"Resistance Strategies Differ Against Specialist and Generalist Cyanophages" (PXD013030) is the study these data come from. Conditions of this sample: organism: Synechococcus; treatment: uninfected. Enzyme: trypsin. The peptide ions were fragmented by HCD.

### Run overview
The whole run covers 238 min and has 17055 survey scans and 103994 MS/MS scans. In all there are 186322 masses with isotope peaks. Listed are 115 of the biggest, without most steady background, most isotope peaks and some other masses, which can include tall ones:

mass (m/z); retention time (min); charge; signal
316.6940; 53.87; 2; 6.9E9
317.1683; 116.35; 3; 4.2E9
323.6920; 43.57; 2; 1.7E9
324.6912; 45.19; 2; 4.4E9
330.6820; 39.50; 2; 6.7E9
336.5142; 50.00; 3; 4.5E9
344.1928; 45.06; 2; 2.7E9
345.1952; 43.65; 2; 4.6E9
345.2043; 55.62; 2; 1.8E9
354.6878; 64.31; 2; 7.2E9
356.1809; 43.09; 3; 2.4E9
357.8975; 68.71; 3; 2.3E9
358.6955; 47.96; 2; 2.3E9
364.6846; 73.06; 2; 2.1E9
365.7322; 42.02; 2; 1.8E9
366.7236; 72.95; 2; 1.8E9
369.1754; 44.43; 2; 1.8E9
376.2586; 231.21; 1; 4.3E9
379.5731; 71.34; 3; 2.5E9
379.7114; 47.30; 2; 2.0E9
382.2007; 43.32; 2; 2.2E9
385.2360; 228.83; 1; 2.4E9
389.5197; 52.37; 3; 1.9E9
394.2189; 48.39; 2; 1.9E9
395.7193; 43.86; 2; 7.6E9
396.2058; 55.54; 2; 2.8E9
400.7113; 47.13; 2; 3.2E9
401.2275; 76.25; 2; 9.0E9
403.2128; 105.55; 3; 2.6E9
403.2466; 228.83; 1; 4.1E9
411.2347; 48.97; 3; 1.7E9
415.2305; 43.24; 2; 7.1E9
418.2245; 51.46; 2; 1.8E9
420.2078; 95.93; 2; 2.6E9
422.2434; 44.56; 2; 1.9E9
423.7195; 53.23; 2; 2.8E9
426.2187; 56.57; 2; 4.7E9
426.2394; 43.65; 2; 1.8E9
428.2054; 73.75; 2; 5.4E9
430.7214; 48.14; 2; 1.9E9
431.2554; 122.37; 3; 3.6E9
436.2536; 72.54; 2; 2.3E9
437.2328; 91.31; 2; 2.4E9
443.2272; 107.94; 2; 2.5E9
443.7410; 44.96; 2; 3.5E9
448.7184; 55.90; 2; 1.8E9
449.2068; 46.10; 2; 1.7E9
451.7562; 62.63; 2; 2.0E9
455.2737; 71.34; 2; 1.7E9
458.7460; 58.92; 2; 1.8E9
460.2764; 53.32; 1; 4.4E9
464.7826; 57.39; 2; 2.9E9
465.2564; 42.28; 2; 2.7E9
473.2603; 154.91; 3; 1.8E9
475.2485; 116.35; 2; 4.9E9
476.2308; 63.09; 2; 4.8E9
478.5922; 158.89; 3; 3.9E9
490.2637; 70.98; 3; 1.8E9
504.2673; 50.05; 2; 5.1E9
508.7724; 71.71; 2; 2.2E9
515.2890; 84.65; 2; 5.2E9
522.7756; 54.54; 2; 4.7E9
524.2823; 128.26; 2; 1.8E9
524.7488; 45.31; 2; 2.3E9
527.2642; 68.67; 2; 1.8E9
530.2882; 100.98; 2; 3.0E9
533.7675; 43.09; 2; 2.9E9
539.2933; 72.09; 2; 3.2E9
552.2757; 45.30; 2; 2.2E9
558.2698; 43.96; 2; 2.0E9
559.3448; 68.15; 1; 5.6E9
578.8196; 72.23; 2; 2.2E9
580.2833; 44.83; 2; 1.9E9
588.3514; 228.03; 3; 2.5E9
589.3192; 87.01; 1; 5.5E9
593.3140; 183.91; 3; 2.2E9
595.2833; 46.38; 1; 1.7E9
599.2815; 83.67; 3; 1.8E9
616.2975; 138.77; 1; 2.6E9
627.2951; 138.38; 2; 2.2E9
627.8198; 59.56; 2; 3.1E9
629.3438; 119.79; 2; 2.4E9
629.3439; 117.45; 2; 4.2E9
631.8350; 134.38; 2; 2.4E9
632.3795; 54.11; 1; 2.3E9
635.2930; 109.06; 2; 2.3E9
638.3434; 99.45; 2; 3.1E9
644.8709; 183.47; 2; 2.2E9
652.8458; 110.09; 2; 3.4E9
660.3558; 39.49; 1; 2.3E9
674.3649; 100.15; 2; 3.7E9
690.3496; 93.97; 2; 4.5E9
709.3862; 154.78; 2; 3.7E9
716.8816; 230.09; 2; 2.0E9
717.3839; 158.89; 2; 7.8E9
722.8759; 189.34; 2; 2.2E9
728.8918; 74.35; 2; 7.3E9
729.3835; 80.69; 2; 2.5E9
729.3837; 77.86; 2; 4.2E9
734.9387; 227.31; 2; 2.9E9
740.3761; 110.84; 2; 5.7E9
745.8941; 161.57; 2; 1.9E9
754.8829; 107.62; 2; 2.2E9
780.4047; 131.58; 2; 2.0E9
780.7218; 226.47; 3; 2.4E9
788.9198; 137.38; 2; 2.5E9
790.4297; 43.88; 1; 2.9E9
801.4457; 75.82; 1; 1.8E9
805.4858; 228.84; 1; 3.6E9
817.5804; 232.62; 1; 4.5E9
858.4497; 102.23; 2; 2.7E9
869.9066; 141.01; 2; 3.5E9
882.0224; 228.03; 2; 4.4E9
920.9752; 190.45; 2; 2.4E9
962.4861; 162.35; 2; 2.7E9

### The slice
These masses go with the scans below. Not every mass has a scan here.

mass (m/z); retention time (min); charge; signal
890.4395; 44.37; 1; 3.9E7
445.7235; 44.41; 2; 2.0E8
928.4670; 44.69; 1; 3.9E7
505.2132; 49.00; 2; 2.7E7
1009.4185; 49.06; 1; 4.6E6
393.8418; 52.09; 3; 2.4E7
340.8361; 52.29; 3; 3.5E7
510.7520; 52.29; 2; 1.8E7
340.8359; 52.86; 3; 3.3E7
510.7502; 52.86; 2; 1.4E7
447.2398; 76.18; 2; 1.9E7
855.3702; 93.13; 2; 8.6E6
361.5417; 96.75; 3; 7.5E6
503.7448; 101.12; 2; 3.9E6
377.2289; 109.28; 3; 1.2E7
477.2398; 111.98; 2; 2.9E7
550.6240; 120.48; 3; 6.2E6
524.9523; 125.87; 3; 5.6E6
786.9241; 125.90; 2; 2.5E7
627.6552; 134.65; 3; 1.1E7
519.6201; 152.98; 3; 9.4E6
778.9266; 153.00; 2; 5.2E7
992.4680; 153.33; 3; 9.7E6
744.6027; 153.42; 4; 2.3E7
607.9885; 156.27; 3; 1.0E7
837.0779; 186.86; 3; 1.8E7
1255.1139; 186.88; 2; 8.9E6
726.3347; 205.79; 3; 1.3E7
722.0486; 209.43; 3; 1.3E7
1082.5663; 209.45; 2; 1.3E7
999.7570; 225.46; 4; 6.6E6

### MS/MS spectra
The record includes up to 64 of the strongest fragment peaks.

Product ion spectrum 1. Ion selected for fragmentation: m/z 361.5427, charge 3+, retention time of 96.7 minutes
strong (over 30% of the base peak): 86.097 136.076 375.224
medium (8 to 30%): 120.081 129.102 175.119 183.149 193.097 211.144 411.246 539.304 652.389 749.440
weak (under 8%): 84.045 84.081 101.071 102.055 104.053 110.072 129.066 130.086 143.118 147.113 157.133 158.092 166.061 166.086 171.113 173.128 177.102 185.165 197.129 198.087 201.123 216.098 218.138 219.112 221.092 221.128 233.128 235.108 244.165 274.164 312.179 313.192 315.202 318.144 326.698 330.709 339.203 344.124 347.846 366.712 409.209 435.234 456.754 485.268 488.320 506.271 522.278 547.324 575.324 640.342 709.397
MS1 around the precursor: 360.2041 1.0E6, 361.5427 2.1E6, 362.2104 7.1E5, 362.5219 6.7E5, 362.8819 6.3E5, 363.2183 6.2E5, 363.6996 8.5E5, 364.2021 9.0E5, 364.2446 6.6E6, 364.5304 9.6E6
Candidate sequences:
1. IGYPLQVHR (near certain)
Annotation:
- 84.045: imm Q-NH3
- 86.097: imm L/I
- 101.071: imm Q
- 110.072: imm H
- 136.076: imm Y
- 143.118: a2
- 158.092: y1-NH3
- 171.113: b2
- 175.119: y1
- 183.149: int(PL-CO)
- 193.097: int(GY-CO)
- 211.144: int(PL)
- 221.092: int(GY)
- 312.179: y2
- 318.144: int(GYP)
- 326.698: y5²⁺
- 339.203: int(PLQ)
- 366.712: y6-NH3²⁺
- 375.224: y6²⁺
- 411.246: y3
- 456.754: y7²⁺
- 485.268: y8²⁺
- 522.278: y4-NH3
- 539.304: y4
- 652.389: y5
- 749.440: y6

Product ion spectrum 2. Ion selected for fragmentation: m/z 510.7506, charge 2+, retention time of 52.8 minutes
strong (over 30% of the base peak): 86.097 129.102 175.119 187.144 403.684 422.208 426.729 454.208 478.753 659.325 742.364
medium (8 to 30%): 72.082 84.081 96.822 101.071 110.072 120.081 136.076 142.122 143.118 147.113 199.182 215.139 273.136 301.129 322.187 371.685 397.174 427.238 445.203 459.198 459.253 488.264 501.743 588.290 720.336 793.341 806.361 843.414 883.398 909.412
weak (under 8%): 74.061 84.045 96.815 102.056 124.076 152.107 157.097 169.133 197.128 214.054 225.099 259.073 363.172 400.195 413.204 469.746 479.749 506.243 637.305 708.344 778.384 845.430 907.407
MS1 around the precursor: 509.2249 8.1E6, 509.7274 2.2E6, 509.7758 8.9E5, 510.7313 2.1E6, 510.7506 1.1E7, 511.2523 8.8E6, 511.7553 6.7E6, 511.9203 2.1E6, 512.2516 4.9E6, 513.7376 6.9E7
Candidate sequences:
1. LTM[+15.9949]AEHFR (near certain)
Annotation:
- 74.061: imm T
- 84.045: imm E-H2O
- 86.097: imm L/I
- 102.056: imm E
- 110.072: imm H
- 120.081: imm F
- 175.119: y1
- 187.144: a2
- 197.128: b2-H2O
- 215.139: b2
- 322.187: y2
- 371.685: y6-CH4SO²⁺
- 403.684: y6²⁺
- 422.208: y7-CH4SO²⁺
- 445.203: y7-H2O²⁺
- 454.208: y7²⁺
- 478.753: prec-CH4SO²⁺
- 501.743: prec-H2O²⁺
- 588.290: y4
- 659.325: y5
- 742.364: y6-CH4SO
- 806.361: y6
- 843.414: y7-CH4SO
- 907.407: y7

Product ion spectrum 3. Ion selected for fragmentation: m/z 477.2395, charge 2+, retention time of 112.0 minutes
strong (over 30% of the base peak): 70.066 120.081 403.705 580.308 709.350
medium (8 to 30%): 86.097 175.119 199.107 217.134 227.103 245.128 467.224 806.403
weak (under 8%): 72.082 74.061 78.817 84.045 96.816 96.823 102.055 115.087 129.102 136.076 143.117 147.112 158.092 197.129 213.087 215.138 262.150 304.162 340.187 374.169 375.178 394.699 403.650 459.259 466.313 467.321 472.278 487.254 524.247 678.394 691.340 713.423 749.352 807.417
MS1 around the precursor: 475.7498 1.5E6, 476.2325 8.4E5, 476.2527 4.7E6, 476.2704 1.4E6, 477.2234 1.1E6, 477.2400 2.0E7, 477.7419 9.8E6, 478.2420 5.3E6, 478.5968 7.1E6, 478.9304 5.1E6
Candidate sequences:
1. FPEIYER (near certain)
Annotation:
- 70.066: imm P
- 84.045: imm E-H2O
- 86.097: imm L/I
- 102.055: imm E
- 120.081: imm F
- 136.076: imm Y
- 158.092: y1-NH3
- 175.119: y1
- 199.107: int(PE-CO)
- 217.134: a2
- 227.103: int(PE)
- 245.128: b2
- 304.162: y2
- 340.187: int(PEI)
- 374.169: b3
- 394.699: y6-H2O²⁺
- 403.705: y6²⁺
- 459.259: a4
- 467.224: y3
- 487.254: b4
- 580.308: y4
- 691.340: y5-H2O
- 709.350: y5
- 806.403: y6

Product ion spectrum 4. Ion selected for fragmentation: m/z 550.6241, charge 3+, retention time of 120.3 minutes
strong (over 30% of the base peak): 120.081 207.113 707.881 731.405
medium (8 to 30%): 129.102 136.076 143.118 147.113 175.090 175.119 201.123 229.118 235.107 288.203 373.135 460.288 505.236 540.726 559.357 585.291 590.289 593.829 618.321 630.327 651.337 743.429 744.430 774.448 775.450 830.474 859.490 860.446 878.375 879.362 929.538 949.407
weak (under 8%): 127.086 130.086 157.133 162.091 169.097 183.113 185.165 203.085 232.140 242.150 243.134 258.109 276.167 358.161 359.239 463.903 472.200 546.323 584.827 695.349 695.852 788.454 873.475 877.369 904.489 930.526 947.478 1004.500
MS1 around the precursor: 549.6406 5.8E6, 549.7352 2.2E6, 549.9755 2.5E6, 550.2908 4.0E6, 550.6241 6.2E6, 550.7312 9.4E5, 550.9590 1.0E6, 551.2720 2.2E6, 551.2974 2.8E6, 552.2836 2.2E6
Candidate sequences:
1. SFLDEQVVGQEAAKK at M+1 (near certain)
Annotation:
- 120.081: imm F
- 129.102: y1-H2O
- 130.086: y1-NH3
- 147.113: y1
- 201.123: int(LD-CO)
- 207.113: a2
- 229.118: int(LD)
- 235.107: b2
- 258.109: int(EQ)
- 358.161: int(LDE)
- 373.135: int(DEQ)
- 472.200: int(DEQV)
- 546.323: y5
- 593.829: y11²⁺
- 651.337: y12²⁺
- 707.881: y13²⁺
- 731.405: y7
- 830.474: y8
- 929.538: y9

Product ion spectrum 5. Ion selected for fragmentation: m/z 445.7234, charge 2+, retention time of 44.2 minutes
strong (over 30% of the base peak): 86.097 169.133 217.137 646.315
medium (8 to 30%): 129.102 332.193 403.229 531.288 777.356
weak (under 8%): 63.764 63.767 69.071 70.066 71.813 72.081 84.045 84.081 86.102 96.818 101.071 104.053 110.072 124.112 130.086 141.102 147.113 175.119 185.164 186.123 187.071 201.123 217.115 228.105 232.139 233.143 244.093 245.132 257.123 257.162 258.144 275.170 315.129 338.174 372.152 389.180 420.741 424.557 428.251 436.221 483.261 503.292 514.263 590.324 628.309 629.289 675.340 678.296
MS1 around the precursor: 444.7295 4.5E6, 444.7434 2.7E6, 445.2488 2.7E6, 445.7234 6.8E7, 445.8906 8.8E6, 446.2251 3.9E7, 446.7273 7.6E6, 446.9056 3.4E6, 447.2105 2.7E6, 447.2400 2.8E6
Candidate sequences:
1. IMDQAGQK (near certain)
Annotation:
- 84.045: imm Q-NH3
- 84.081: imm K-NH3
- 86.097: imm L/I
- 101.071: imm Q
- 104.053: imm M
- 129.102: y1-H2O
- 130.086: y1-NH3
- 147.113: y1
- 217.137: a2
- 244.093: int(DQ)
- 245.132: b2
- 257.123: int(QAG)
- 257.162: y2-H2O
- 258.144: y2-NH3
- 275.170: y2
- 315.129: int(DQA)
- 332.193: y3
- 372.152: int(DQAG)
- 389.180: y7²⁺
- 403.229: y4
- 514.263: y5-NH3
- 531.288: y5
- 628.309: y6-H2O
- 629.289: y6-NH3
- 646.315: y6
- 777.356: y7

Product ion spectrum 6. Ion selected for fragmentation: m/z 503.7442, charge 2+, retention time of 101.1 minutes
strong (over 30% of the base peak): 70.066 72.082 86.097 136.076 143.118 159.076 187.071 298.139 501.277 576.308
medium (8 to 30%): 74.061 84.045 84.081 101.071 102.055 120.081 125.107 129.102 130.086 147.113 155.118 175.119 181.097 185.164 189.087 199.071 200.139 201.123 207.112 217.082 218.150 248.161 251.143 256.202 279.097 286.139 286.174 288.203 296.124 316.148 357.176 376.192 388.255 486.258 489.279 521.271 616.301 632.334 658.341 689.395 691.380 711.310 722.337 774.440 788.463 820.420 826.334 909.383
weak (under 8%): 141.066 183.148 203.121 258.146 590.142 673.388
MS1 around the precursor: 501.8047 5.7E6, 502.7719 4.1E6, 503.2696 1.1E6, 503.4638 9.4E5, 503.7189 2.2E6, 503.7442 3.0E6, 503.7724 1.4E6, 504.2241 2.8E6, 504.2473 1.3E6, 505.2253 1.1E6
Candidate sequences:
1. DAEGLSWTK (near certain)
Annotation:
- 74.061: imm T
- 84.045: imm E-H2O
- 84.081: imm K-NH3
- 86.097: imm L/I
- 102.055: imm E
- 129.102: y1-H2O
- 130.086: y1-NH3
- 147.113: y1
- 159.076: a2
- 187.071: b2
- 248.161: y2
- 258.146: int(GLS)
- 521.271: y4
- 691.380: y6
- 820.420: y7
Probable second peptide in the scan: DTVLSLGGSR/2 at m/z 502.77, with y1 175.119, b2 217.082, b3 316.148, y4 376.192, y5 489.279, y6 576.308, y7 689.395, y8 788.463

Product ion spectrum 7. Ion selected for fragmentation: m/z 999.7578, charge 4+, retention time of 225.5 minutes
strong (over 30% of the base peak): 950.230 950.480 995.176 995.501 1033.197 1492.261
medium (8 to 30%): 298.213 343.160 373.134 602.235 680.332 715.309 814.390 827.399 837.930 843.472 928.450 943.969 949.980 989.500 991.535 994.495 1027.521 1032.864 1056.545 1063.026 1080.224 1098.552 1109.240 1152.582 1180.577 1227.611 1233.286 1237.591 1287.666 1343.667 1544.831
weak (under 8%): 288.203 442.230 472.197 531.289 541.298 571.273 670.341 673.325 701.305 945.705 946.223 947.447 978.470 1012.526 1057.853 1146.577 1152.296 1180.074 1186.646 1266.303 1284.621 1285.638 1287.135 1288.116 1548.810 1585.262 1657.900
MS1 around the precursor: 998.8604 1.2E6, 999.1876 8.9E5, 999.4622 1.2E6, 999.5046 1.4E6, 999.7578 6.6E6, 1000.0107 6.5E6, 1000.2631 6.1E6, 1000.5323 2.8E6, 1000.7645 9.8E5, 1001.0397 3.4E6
Candidate sequences:
1. VVVN[+0.9840]GAESAALPTVLVDYAHTPDGLENALAASRPFTDGR at M+1 (very likely)
Annotation:
- 298.213: b3
- 343.160: int(VN[+0.9840]GA)
- 373.134: int(N[+0.9840]GAE)
- 541.298: b6
- 670.341: b7
- 837.930: y16²⁺
- 943.969: y18²⁺
- 949.980: y37⁴⁺
- 950.230: y37⁴⁺ M+1
- 950.480: y37⁴⁺ M+2
- 994.495: y19²⁺
- 995.176: y28³⁺
- 995.501: b11-NH3
- 1012.526: b11
- 1032.864: y29³⁺
- 1033.197: y29³⁺ M+1
- 1056.545: y30³⁺
- 1063.026: y20²⁺
- 1080.224: y31³⁺
- 1098.552: y21²⁺
- 1109.240: y32³⁺
- 1152.582: b23-NH3²⁺
- 1180.074: y22²⁺
- 1180.577: b24-H2O²⁺
- 1233.286: y36³⁺
- 1237.591: y23²⁺
- 1266.303: y37³⁺
- 1287.135: y24²⁺
- 1343.667: y25²⁺
- 1492.261: y28²⁺
- 1548.810: y29²⁺

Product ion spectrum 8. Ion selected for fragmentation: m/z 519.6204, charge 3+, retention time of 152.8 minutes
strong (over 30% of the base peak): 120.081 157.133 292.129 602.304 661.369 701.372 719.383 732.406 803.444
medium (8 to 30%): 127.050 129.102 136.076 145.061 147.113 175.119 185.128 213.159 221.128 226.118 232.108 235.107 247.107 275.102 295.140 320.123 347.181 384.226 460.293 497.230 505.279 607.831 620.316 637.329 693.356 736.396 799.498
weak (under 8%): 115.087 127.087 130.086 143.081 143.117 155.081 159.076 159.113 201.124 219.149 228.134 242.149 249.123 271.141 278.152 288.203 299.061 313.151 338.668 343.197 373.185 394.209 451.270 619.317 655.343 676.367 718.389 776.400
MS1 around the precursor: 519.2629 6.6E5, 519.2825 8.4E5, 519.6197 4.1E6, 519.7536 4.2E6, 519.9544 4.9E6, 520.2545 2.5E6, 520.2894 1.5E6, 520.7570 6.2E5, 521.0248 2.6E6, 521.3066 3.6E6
Candidate sequences:
1. ALGTPGASVAAGVNLMK (near certain)
Annotation:
- 129.102: y1-H2O
- 130.086: y1-NH3
- 147.113: y1
- 157.133: a2
- 185.128: b2
- 226.118: int(PGA)
- 228.134: int(AGV)
- 242.149: b3
- 271.141: int(GVN)
- 278.152: y2
- 313.151: int(GTPG)
- 343.197: b4
- 384.226: int(GVNL)
- 505.279: y4
- 607.831: y13²⁺
- 637.329: b8-H2O
- 655.343: b8
- 661.369: y6
- 732.406: y7
- 736.396: b9-H2O
- 803.444: y8

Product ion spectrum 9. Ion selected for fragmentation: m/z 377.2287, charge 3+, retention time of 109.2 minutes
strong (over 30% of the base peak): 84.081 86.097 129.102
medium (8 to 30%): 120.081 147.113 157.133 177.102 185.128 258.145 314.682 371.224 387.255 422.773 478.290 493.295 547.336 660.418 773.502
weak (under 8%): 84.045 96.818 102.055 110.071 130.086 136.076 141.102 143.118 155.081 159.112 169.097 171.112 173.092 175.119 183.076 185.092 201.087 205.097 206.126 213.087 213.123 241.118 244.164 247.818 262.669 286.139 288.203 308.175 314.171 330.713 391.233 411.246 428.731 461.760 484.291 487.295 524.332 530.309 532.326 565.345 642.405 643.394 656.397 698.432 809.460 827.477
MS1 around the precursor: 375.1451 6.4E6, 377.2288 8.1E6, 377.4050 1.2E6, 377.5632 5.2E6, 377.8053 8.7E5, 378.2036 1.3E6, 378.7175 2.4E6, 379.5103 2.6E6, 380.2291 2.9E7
Candidate sequences:
1. [+57.0215]-VEAIIRPFK (very likely)
Annotation:
- 84.045: imm E-H2O
- 84.081: imm K-NH3
- 86.097: imm L/I
- 102.055: imm E
- 120.081: imm F
- 129.102: a1
- 130.086: y1-NH3
- 147.113: y1
- 157.133: int(AI-CO)
- 173.092: int(EA-CO)
- 183.076: int(EA-H2O)
- 185.128: int(AI)
- 201.087: int(EA)
- 258.145: a2
- 286.139: b2
- 314.171: int(EAI)
- 330.713: y5²⁺
- 371.224: prec-H2O³⁺
- 387.255: y6²⁺
- 391.233: y3
- 422.773: y7²⁺
- 478.290: y8-H2O²⁺
- 487.295: y8²⁺
- 530.309: y4-NH3
- 547.336: y4
- 643.394: y5-NH3
- 660.418: y5
- 773.502: y6

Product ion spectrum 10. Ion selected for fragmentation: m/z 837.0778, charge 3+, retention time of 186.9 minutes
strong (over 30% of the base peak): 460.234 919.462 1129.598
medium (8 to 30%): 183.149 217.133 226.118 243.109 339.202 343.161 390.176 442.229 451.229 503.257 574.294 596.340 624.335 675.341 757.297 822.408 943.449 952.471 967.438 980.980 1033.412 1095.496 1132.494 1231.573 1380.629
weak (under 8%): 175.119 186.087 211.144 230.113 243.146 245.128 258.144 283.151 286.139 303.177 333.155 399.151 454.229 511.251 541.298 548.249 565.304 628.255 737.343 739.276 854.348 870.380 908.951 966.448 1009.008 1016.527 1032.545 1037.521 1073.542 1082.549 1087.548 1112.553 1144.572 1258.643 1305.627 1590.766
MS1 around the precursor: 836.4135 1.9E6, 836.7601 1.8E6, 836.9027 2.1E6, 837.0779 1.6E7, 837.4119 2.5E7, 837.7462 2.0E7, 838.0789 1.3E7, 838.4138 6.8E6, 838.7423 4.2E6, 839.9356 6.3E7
Candidate sequences:
1. DGLPQLPDGETQEPLPFTAAEQR (near certain)
Annotation:
- 175.119: y1
- 183.149: int(LP-CO)
- 211.144: int(LP)
- 217.133: int(PF-CO)
- 226.118: int(PQ)
- 230.113: int(TQ)
- 245.128: int(PF)
- 258.144: a3
- 286.139: b3
- 303.177: y2
- 339.202: int(LPQ)
- 399.151: int(PDGE)
- 451.229: y8-H2O²⁺
- 454.229: int(QLPD)
- 460.234: y8²⁺
- 503.257: y4
- 511.251: b5
- 565.304: y10²⁺
- 574.294: y5
- 596.340: a6
- 624.335: b6
- 628.255: int(PDGETQ)
- 675.341: y6
- 822.408: y7
- 919.462: y8
- 943.449: y17²⁺
- 1032.545: y9
- 1112.553: y20²⁺
- 1129.598: y10
- 1258.643: y11
- 1380.629: b13
- 1590.766: b15

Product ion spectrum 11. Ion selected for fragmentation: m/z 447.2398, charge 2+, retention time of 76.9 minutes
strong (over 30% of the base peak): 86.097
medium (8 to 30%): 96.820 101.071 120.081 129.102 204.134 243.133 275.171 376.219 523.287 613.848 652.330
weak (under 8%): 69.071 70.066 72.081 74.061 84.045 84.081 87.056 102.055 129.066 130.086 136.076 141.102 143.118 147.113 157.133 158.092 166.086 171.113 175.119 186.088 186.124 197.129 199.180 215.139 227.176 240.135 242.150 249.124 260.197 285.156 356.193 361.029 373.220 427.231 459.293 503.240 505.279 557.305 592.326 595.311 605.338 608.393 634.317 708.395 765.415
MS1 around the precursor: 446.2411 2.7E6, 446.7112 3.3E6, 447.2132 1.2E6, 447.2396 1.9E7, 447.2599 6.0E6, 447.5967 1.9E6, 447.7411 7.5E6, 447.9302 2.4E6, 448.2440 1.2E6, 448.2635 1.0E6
Candidate sequences:
1. QGVDAYIK (very likely)
Annotation:
- 72.081: imm V
- 84.045: imm Q-NH3
- 84.081: imm K-NH3
- 86.097: imm L/I
- 101.071: a1
- 129.102: y1-H2O
- 130.086: y1-NH3
- 136.076: imm Y
- 147.113: y1
- 158.092: a2
- 186.088: b2
- 260.197: y2
- 285.156: b3
- 708.395: y6
- 765.415: y7

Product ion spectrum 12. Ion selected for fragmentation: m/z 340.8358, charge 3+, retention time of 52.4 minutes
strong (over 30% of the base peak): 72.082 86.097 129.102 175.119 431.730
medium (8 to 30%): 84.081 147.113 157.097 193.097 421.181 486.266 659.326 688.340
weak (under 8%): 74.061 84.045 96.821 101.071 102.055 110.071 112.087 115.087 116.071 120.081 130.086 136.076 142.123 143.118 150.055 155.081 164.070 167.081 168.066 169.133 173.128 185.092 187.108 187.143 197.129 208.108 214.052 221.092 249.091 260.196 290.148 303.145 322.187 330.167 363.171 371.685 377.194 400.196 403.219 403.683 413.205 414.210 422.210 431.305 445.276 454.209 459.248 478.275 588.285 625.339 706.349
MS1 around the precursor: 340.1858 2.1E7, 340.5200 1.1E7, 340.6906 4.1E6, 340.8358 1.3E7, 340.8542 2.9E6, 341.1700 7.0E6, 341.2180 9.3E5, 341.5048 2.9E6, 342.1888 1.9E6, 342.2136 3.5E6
The same neutral mass as scan 2, in a different charge state and at about the same time. Recurring here: that scan's y1, y2, y4, y5, y6²⁺ and y7²⁺.
Candidate sequences:
1. LTM[+15.9949]AEHFR (near certain)
Annotation:
- 74.061: imm T
- 84.045: imm E-H2O
- 86.097: imm L/I
- 102.055: imm E
- 110.071: imm H
- 112.087: imm R-NH3
- 120.081: imm F
- 175.119: y1
- 187.143: a2
- 197.129: b2-H2O
- 322.187: y2
- 330.167: y5²⁺
- 371.685: y6-CH4SO²⁺
- 403.683: y6²⁺
- 422.210: y7-CH4SO²⁺
- 454.209: y7²⁺
- 459.248: y3
- 588.285: y4
- 659.326: y5

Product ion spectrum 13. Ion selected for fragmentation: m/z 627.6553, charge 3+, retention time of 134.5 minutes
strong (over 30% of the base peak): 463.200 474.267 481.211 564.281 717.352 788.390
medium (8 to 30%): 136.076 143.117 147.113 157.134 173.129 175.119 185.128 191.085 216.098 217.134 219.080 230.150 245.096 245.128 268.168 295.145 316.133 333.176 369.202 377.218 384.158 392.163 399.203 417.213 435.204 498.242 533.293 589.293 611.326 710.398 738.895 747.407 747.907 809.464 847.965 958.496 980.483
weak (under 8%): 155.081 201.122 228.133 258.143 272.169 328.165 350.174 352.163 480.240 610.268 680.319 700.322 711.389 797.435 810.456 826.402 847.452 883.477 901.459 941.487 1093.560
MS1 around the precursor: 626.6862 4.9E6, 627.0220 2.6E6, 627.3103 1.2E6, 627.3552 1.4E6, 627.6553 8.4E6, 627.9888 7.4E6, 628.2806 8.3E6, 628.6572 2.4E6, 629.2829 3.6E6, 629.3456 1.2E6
Candidate sequences:
1. TKFPSFSQGLAQDPTTR (near certain)
Annotation:
- 175.119: y1
- 230.150: b2
- 350.174: y6-H2O²⁺
- 377.218: b3
- 474.267: b4
- 589.293: y5
- 700.322: y6-NH3
- 717.352: y6
- 788.390: y7
- 826.402: y15²⁺
- 958.496: y9
- 980.483: b9
- 1093.560: b10

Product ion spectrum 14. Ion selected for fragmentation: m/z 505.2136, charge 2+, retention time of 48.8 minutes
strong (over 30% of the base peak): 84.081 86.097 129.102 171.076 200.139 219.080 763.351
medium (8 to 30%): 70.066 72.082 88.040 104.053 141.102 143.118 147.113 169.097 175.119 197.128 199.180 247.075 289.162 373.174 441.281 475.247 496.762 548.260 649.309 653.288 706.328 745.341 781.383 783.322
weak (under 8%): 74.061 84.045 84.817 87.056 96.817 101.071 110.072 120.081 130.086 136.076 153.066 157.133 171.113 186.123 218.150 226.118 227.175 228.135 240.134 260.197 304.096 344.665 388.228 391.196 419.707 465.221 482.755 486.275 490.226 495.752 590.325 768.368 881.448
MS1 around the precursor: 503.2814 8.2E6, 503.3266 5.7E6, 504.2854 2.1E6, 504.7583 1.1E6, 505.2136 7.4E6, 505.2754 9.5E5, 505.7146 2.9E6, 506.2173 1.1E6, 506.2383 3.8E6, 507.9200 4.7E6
Candidate sequences:
1. DMGGTC[+57.0215]VNR (near certain)
Annotation:
- 72.082: imm V
- 74.061: imm T
- 87.056: imm N
- 88.040: a1
- 104.053: imm M
- 175.119: y1
- 219.080: a2
- 247.075: b2
- 289.162: y2
- 304.096: b3
- 344.665: y6-H2O²⁺
- 373.174: y7-H2O²⁺
- 388.228: y3
- 548.260: y4
- 649.309: y5
- 706.328: y6
- 745.341: y7-H2O
- 763.351: y7

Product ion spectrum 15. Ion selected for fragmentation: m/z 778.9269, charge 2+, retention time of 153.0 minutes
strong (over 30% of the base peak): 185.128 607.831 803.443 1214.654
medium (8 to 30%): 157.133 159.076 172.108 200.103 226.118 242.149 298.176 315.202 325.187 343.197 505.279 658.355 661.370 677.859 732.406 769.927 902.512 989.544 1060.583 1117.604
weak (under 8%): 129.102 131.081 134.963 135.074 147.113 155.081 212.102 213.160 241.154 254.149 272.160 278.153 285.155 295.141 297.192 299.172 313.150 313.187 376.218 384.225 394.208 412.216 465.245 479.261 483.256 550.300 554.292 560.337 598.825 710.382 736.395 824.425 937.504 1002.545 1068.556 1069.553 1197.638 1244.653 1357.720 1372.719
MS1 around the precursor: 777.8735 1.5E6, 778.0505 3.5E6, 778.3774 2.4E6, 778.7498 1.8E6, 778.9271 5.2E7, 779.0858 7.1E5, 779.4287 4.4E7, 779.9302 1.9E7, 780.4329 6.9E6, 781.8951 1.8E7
Same neutral mass as scan 8, at another charge and at about the same time. Shared peaks include that scan's b4, y1, y2, y4, y6, y7, y8 and y13²⁺.
Candidate sequences:
1. ALGTPGASVAAGVNLMK (near certain)
Annotation:
- 129.102: y1-H2O
- 131.081: int(GT-CO)
- 147.113: y1
- 155.081: int(PG)
- 157.133: a2
- 159.076: int(GT)
- 185.128: b2
- 200.103: int(AAG)
- 226.118: int(PGA)
- 242.149: b3
- 254.149: int(LGT-H2O)
- 272.160: int(LGT)
- 278.153: y2
- 299.172: int(VAAG)
- 313.150: int(GTPG)
- 315.202: a4
- 325.187: b4-H2O
- 343.197: b4
- 384.225: int(GVNL)
- 412.216: int(PGASV)
- 479.261: b6-H2O
- 483.256: int(PGASVA)
- 505.279: y4
- 550.300: b7-H2O
- 598.825: y13-H2O²⁺
- 607.831: y13²⁺
- 658.355: y14²⁺
- 661.370: y6
- 677.859: y15-H2O²⁺
- 732.406: y7
- 736.395: b9-H2O
- 769.927: prec-H2O²⁺
- 803.443: y8
- 902.512: y9
- 989.544: y10
- 1060.583: y11
- 1117.604: y12
- 1197.638: y13-NH3
- 1214.654: y13
- 1372.719: y15

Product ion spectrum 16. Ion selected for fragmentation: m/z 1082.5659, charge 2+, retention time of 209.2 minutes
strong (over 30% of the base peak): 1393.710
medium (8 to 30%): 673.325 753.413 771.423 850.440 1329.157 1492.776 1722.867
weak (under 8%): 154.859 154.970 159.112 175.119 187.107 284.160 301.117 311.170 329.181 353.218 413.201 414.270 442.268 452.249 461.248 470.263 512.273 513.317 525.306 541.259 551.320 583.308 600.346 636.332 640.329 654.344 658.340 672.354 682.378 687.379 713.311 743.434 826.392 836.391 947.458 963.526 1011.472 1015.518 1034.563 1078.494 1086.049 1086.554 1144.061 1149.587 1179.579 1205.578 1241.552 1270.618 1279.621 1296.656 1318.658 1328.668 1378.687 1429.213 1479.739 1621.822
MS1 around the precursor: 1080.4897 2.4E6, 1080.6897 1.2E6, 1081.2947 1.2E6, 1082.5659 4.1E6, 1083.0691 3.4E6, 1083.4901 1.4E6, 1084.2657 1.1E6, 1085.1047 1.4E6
Candidate sequences:
1. LGASLTEVPFDAIYSSPLQR (near certain)
Annotation:
- 175.119: y1
- 311.170: b4-H2O
- 329.181: b4
- 414.270: a5
- 442.268: b5
- 513.317: y4
- 525.306: b6-H2O
- 600.346: y5
- 654.344: b7-H2O
- 672.354: b7
- 687.379: y6
- 743.434: a8
- 753.413: b8-H2O
- 771.423: b8
- 850.440: y7
- 963.526: y8
- 1034.563: y9
- 1149.587: y10
- 1279.621: y11-NH3
- 1296.656: y11
- 1393.710: y12
- 1492.776: y13
- 1621.822: y14
- 1722.867: y15

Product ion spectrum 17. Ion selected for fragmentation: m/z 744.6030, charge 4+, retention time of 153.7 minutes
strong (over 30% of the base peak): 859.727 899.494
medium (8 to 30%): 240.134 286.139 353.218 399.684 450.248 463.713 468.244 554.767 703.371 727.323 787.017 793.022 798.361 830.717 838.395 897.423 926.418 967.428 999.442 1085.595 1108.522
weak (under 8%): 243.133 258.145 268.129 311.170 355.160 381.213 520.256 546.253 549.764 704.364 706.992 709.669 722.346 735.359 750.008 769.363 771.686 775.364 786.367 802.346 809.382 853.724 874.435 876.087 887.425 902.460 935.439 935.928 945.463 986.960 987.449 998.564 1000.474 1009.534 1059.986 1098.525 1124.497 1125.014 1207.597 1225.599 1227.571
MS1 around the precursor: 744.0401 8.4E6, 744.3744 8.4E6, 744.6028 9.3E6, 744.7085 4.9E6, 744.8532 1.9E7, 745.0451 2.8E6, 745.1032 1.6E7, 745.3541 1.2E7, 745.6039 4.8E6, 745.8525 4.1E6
Candidate sequences:
1. EGVISLEEGKSM[+15.9949]ETELEVTEGM[+15.9949]RFDK (very likely)
Annotation:
- 258.145: a3
- 268.129: b3-H2O
- 286.139: b3
- 381.213: b4-H2O
- 468.244: b5-H2O
- 549.764: y9²⁺
- 706.992: y18³⁺
- 750.008: y19³⁺
- 769.363: y6
- 793.022: y20³⁺
- 830.717: y21³⁺
- 859.727: y22³⁺
- 897.423: y23³⁺
- 967.428: y16²⁺
- 1059.986: y18²⁺
- 1098.525: y9
- 1227.571: y10

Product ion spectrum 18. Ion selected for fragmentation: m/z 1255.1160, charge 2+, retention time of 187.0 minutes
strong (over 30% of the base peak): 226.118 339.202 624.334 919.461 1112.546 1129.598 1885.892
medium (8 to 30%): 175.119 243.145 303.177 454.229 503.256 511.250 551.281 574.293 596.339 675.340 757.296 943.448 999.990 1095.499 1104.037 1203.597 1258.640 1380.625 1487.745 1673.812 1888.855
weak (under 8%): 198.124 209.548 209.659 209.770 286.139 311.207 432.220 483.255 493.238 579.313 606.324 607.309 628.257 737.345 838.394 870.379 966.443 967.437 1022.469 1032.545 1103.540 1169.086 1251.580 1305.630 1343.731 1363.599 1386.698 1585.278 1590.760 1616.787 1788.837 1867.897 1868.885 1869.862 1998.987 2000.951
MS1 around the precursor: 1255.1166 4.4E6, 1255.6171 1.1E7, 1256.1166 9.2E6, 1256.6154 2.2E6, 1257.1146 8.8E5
Same neutral mass as scan 10, in a different charge state and at about the same time. Recurring here: scan 10's y5, y6, y8, y9, y10, y11, y17²⁺ and y20²⁺.
Candidate sequences:
1. DGLPQLPDGETQEPLPFTAAEQR (near certain)
Annotation:
- 175.119: y1
- 198.124: int(PQ-CO)
- 226.118: int(PQ)
- 286.139: b3
- 303.177: y2
- 339.202: int(LPQ)
- 432.220: y3
- 454.229: int(QLPD)
- 483.255: a5
- 493.238: b5-H2O
- 503.256: y4
- 511.250: b5
- 551.281: int(PQLPD)
- 574.293: y5
- 596.339: a6
- 606.324: b6-H2O
- 607.309: b6-NH3
- 624.334: b6
- 628.257: int(PDGETQ)
- 675.340: y6
- 919.461: y8
- 943.448: y17²⁺
- 999.990: y18²⁺
- 1022.469: b10
- 1032.545: y9
- 1103.540: y20-H2O²⁺
- 1104.037: y20-NH3²⁺
- 1112.546: y20²⁺
- 1129.598: y10
- 1169.086: y21²⁺
- 1251.580: b12
- 1258.640: y11
- 1363.599: b13-NH3
- 1380.625: b13
- 1386.698: y12
- 1487.745: y13
- 1590.760: b15
- 1616.787: y14
- 1673.812: y15
- 1788.837: y16
- 1885.892: y17
- 1998.987: y18

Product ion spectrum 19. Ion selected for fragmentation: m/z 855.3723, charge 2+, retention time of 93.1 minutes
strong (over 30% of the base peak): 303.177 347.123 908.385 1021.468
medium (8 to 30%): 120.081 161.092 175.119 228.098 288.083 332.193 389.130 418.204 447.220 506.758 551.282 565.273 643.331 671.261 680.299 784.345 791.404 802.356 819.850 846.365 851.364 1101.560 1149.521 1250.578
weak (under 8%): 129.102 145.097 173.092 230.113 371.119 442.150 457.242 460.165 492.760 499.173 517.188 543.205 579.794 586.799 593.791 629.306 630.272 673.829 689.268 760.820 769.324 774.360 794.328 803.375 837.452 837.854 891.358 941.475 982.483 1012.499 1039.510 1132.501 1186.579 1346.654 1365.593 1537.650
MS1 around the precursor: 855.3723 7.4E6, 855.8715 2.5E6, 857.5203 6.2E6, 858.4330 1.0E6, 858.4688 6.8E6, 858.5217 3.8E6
Candidate sequences:
1. ATN[+0.9840]GDTQLGGNDFDQR (near certain)
Annotation:
- 120.081: imm F
- 145.097: a2
- 173.092: b2
- 175.119: y1
- 230.113: int(TQ)
- 288.083: int(N[+0.9840]GD)
- 303.177: y2
- 389.130: int(TN[+0.9840]GD)
- 418.204: y3
- 460.165: b5
- 543.205: b6-H2O
- 565.273: y4
- 671.261: b7-H2O
- 680.299: y5
- 689.268: b7
- 760.820: y14-NH3²⁺
- 769.324: y14²⁺
- 774.360: a8
- 784.345: b8-H2O
- 802.356: b8
- 819.850: y15²⁺
- 846.365: prec-H2O²⁺
- 851.364: y7
- 891.358: y8-NH3
- 908.385: y8
- 1021.468: y9
- 1132.501: y10-NH3
- 1149.521: y10
- 1250.578: y11
- 1365.593: y12
- 1537.650: y14

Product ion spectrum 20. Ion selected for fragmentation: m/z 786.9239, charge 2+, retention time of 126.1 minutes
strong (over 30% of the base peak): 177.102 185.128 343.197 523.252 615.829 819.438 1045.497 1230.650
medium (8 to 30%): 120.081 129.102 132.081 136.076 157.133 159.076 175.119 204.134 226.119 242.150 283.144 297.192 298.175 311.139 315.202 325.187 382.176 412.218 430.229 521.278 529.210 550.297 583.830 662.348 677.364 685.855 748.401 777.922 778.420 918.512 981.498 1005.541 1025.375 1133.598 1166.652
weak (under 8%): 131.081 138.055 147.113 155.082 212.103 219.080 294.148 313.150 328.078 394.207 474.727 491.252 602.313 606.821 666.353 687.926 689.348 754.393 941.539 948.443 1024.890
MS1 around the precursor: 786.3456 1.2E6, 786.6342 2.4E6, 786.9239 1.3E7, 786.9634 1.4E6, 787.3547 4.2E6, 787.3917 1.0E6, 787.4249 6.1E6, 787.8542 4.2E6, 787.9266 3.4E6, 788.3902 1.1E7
Compared with scan 8, this peptide measures about 15.99 Da heavier. Shared peaks include that scan's b2, b3, b4 and y1. Shifted by that mass: that scan's y2 to 294.148, y4 to 521.278, y6 to 677.364, y7 to 748.401, y8 to 819.438.
Candidate sequences:
1. ALGTPGASVAAGVNLM[+15.9949]K (near certain)
Annotation:
- 129.102: y1-H2O
- 131.081: int(GT-CO)
- 147.113: y1
- 155.082: int(PG)
- 157.133: a2
- 159.076: int(GT)
- 185.128: b2
- 226.119: int(PGA)
- 242.150: b3
- 294.148: y2
- 313.150: int(GTPG)
- 315.202: a4
- 325.187: b4-H2O
- 343.197: b4
- 412.218: int(PGASV)
- 521.278: y4
- 550.297: b7-H2O
- 583.830: y13-CH4SO²⁺
- 606.821: y13-H2O²⁺
- 615.829: y13²⁺
- 666.353: y14²⁺
- 677.364: y6
- 685.855: y15-H2O²⁺
- 748.401: y7
- 777.922: prec-H2O²⁺
- 778.420: prec-H2O²⁺ M+1
- 819.438: y8
- 918.512: y9
- 941.539: y10-CH4SO
- 1005.541: y10
- 1133.598: y12
- 1166.652: y13-CH4SO
- 1230.650: y13

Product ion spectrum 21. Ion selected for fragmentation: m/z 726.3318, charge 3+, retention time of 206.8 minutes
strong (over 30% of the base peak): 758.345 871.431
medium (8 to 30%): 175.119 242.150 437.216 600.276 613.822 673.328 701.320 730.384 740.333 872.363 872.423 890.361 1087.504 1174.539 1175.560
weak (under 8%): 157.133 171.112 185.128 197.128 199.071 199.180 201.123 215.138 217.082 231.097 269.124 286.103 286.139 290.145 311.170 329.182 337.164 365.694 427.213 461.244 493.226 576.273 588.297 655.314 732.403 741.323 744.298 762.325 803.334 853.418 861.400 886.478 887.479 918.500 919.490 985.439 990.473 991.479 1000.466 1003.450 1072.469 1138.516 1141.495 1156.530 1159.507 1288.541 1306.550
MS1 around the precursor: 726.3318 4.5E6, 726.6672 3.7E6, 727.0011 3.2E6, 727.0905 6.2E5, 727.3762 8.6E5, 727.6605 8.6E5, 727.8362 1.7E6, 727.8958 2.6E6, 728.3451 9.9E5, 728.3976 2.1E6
Candidate sequences:
1. AGISAGDC[+57.0215]ASLSSEIGTYFDR (near certain)
Annotation:
- 171.112: int(GI)
- 175.119: y1
- 199.071: int(SE-H2O)
- 201.123: int(IS)
- 217.082: int(SE)
- 242.150: b3
- 290.145: y2
- 311.170: b4-H2O
- 329.182: b4
- 427.213: y7-H2O²⁺
- 437.216: y3
- 600.276: y4
- 701.320: y5
- 740.333: y6-H2O
- 741.323: y6-NH3
- 758.345: y6
- 803.334: b9
- 853.418: y7-H2O
- 871.431: y7
- 872.363: b10-H2O
- 890.361: b10
- 985.439: b11-H2O
- 1000.466: y8
- 1003.450: b11
- 1072.469: b12-H2O
- 1087.504: y9
- 1156.530: y10-H2O
- 1159.507: b13-H2O
- 1174.539: y10
- 1288.541: b14-H2O
- 1306.550: b14

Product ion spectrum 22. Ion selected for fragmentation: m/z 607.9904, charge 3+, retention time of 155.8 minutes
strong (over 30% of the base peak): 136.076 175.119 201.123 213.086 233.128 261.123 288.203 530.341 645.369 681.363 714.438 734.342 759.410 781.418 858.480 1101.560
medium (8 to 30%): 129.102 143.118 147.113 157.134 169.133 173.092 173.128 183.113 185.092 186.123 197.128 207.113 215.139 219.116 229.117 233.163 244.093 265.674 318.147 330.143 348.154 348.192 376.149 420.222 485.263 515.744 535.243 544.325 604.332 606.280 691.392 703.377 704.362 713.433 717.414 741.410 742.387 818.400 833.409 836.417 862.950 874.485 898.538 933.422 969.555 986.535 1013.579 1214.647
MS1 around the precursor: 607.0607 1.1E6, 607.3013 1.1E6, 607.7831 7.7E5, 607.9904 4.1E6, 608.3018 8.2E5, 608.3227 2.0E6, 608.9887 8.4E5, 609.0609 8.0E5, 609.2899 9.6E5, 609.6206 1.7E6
Candidate sequences:
1. PYSLFLDQVNDGAVKR (near certain)
Annotation:
- 136.076: imm Y
- 173.128: int(SL-CO)
- 175.119: y1
- 183.113: int(SL-H2O)
- 201.123: int(SL)
- 229.117: int(LD)
- 233.128: a2
- 244.093: int(DQ)
- 261.123: b2
- 265.674: y5²⁺
- 330.143: b3-H2O
- 348.154: b3
- 348.192: int(SLF)
- 485.263: y9-NH3²⁺
- 530.341: y5
- 645.369: y6
- 681.363: y12²⁺
- 703.377: b6-H2O
- 742.387: y7-NH3
- 759.410: y7
- 781.418: y14²⁺
- 818.400: b7-H2O
- 836.417: b7
- 858.480: y8
- 862.950: y15²⁺
- 986.535: y9
- 1101.560: y10
- 1214.647: y11

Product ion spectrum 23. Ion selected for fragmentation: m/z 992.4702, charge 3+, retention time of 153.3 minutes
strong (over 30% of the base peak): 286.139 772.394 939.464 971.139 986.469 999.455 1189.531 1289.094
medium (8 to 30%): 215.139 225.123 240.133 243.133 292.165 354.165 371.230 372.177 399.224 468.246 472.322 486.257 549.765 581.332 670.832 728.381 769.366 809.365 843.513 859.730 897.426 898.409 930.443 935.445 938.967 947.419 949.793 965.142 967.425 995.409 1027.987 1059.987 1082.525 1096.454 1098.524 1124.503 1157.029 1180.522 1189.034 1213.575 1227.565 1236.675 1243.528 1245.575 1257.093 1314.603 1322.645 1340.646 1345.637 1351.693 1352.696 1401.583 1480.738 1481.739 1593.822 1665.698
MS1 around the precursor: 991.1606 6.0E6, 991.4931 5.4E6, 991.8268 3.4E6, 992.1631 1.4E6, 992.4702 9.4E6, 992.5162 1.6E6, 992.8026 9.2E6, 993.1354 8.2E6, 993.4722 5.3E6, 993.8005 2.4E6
Same neutral mass as scan 17, at another charge and at about the same time. Shared peaks include scan 17's b3, y6, y9, y9²⁺, y10, y16²⁺, y18²⁺ and y23³⁺.
Candidate sequences:
1. EGVISLEEGKSM[+15.9949]ETELEVTEGM[+15.9949]RFDK (near certain)
Annotation:
- 286.139: b3
- 354.165: int(LEE-H2O)
- 371.230: a4
- 372.177: int(LEE)
- 399.224: b4
- 468.246: b5-H2O
- 486.257: b5
- 549.765: y9²⁺
- 581.332: b6-H2O
- 670.832: y11²⁺
- 728.381: b7
- 769.366: y6
- 809.365: b15-H2O²⁺
- 897.426: y23³⁺
- 898.409: y7
- 930.443: y24³⁺
- 967.425: y16²⁺
- 971.139: prec-CH4SO³⁺
- 986.469: prec-H2O³⁺
- 999.455: y8
- 1027.987: y18-CH4SO²⁺
- 1059.987: y18²⁺
- 1098.524: y9
- 1124.503: y19²⁺
- 1157.029: y20-CH4SO²⁺
- 1180.522: y20-NH3²⁺
- 1189.034: y20²⁺
- 1189.531: y20²⁺ M+1
- 1213.575: y21-CH4SO²⁺
- 1227.565: y10
- 1245.575: y21²⁺
- 1257.093: y22-CH4SO²⁺
- 1289.094: y22²⁺
- 1322.645: y11-H2O
- 1340.646: y11
- 1345.637: y23²⁺

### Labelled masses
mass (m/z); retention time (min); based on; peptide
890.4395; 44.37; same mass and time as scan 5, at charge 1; IMDQAGQK
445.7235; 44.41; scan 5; IMDQAGQK
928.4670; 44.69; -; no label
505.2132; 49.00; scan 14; DMGGTC[+57.0215]VNR
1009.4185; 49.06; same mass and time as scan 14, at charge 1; DMGGTC[+57.0215]VNR
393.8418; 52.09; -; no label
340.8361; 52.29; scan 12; LTM[+15.9949]AEHFR
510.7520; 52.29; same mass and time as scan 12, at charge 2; LTM[+15.9949]AEHFR
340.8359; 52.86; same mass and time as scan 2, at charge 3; LTM[+15.9949]AEHFR
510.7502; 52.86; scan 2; LTM[+15.9949]AEHFR
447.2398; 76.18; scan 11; QGVDAYIK
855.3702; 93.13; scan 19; ATN[+0.9840]GDTQLGGNDFDQR
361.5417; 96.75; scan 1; IGYPLQVHR
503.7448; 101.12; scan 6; DAEGLSWTK
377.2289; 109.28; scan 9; [+57.0215]-VEAIIRPFK
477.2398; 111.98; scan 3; FPEIYER
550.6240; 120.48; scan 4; SFLDEQVVGQEAAKK at M+1
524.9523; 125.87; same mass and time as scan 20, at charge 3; ALGTPGASVAAGVNLM[+15.9949]K
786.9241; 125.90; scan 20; ALGTPGASVAAGVNLM[+15.9949]K
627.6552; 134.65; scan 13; TKFPSFSQGLAQDPTTR
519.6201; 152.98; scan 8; ALGTPGASVAAGVNLMK
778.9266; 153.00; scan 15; ALGTPGASVAAGVNLMK
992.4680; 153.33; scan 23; EGVISLEEGKSM[+15.9949]ETELEVTEGM[+15.9949]RFDK
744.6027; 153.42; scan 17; EGVISLEEGKSM[+15.9949]ETELEVTEGM[+15.9949]RFDK
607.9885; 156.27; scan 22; PYSLFLDQVNDGAVKR
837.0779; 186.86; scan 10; DGLPQLPDGETQEPLPFTAAEQR
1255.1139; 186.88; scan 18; DGLPQLPDGETQEPLPFTAAEQR
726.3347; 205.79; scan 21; AGISAGDC[+57.0215]ASLSSEIGTYFDR
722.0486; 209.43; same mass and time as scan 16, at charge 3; LGASLTEVPFDAIYSSPLQR
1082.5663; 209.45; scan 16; LGASLTEVPFDAIYSSPLQR
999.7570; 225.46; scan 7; VVVN[+0.9840]GAESAALPTVLVDYAHTPDGLENALAASRPFTDGR at M+1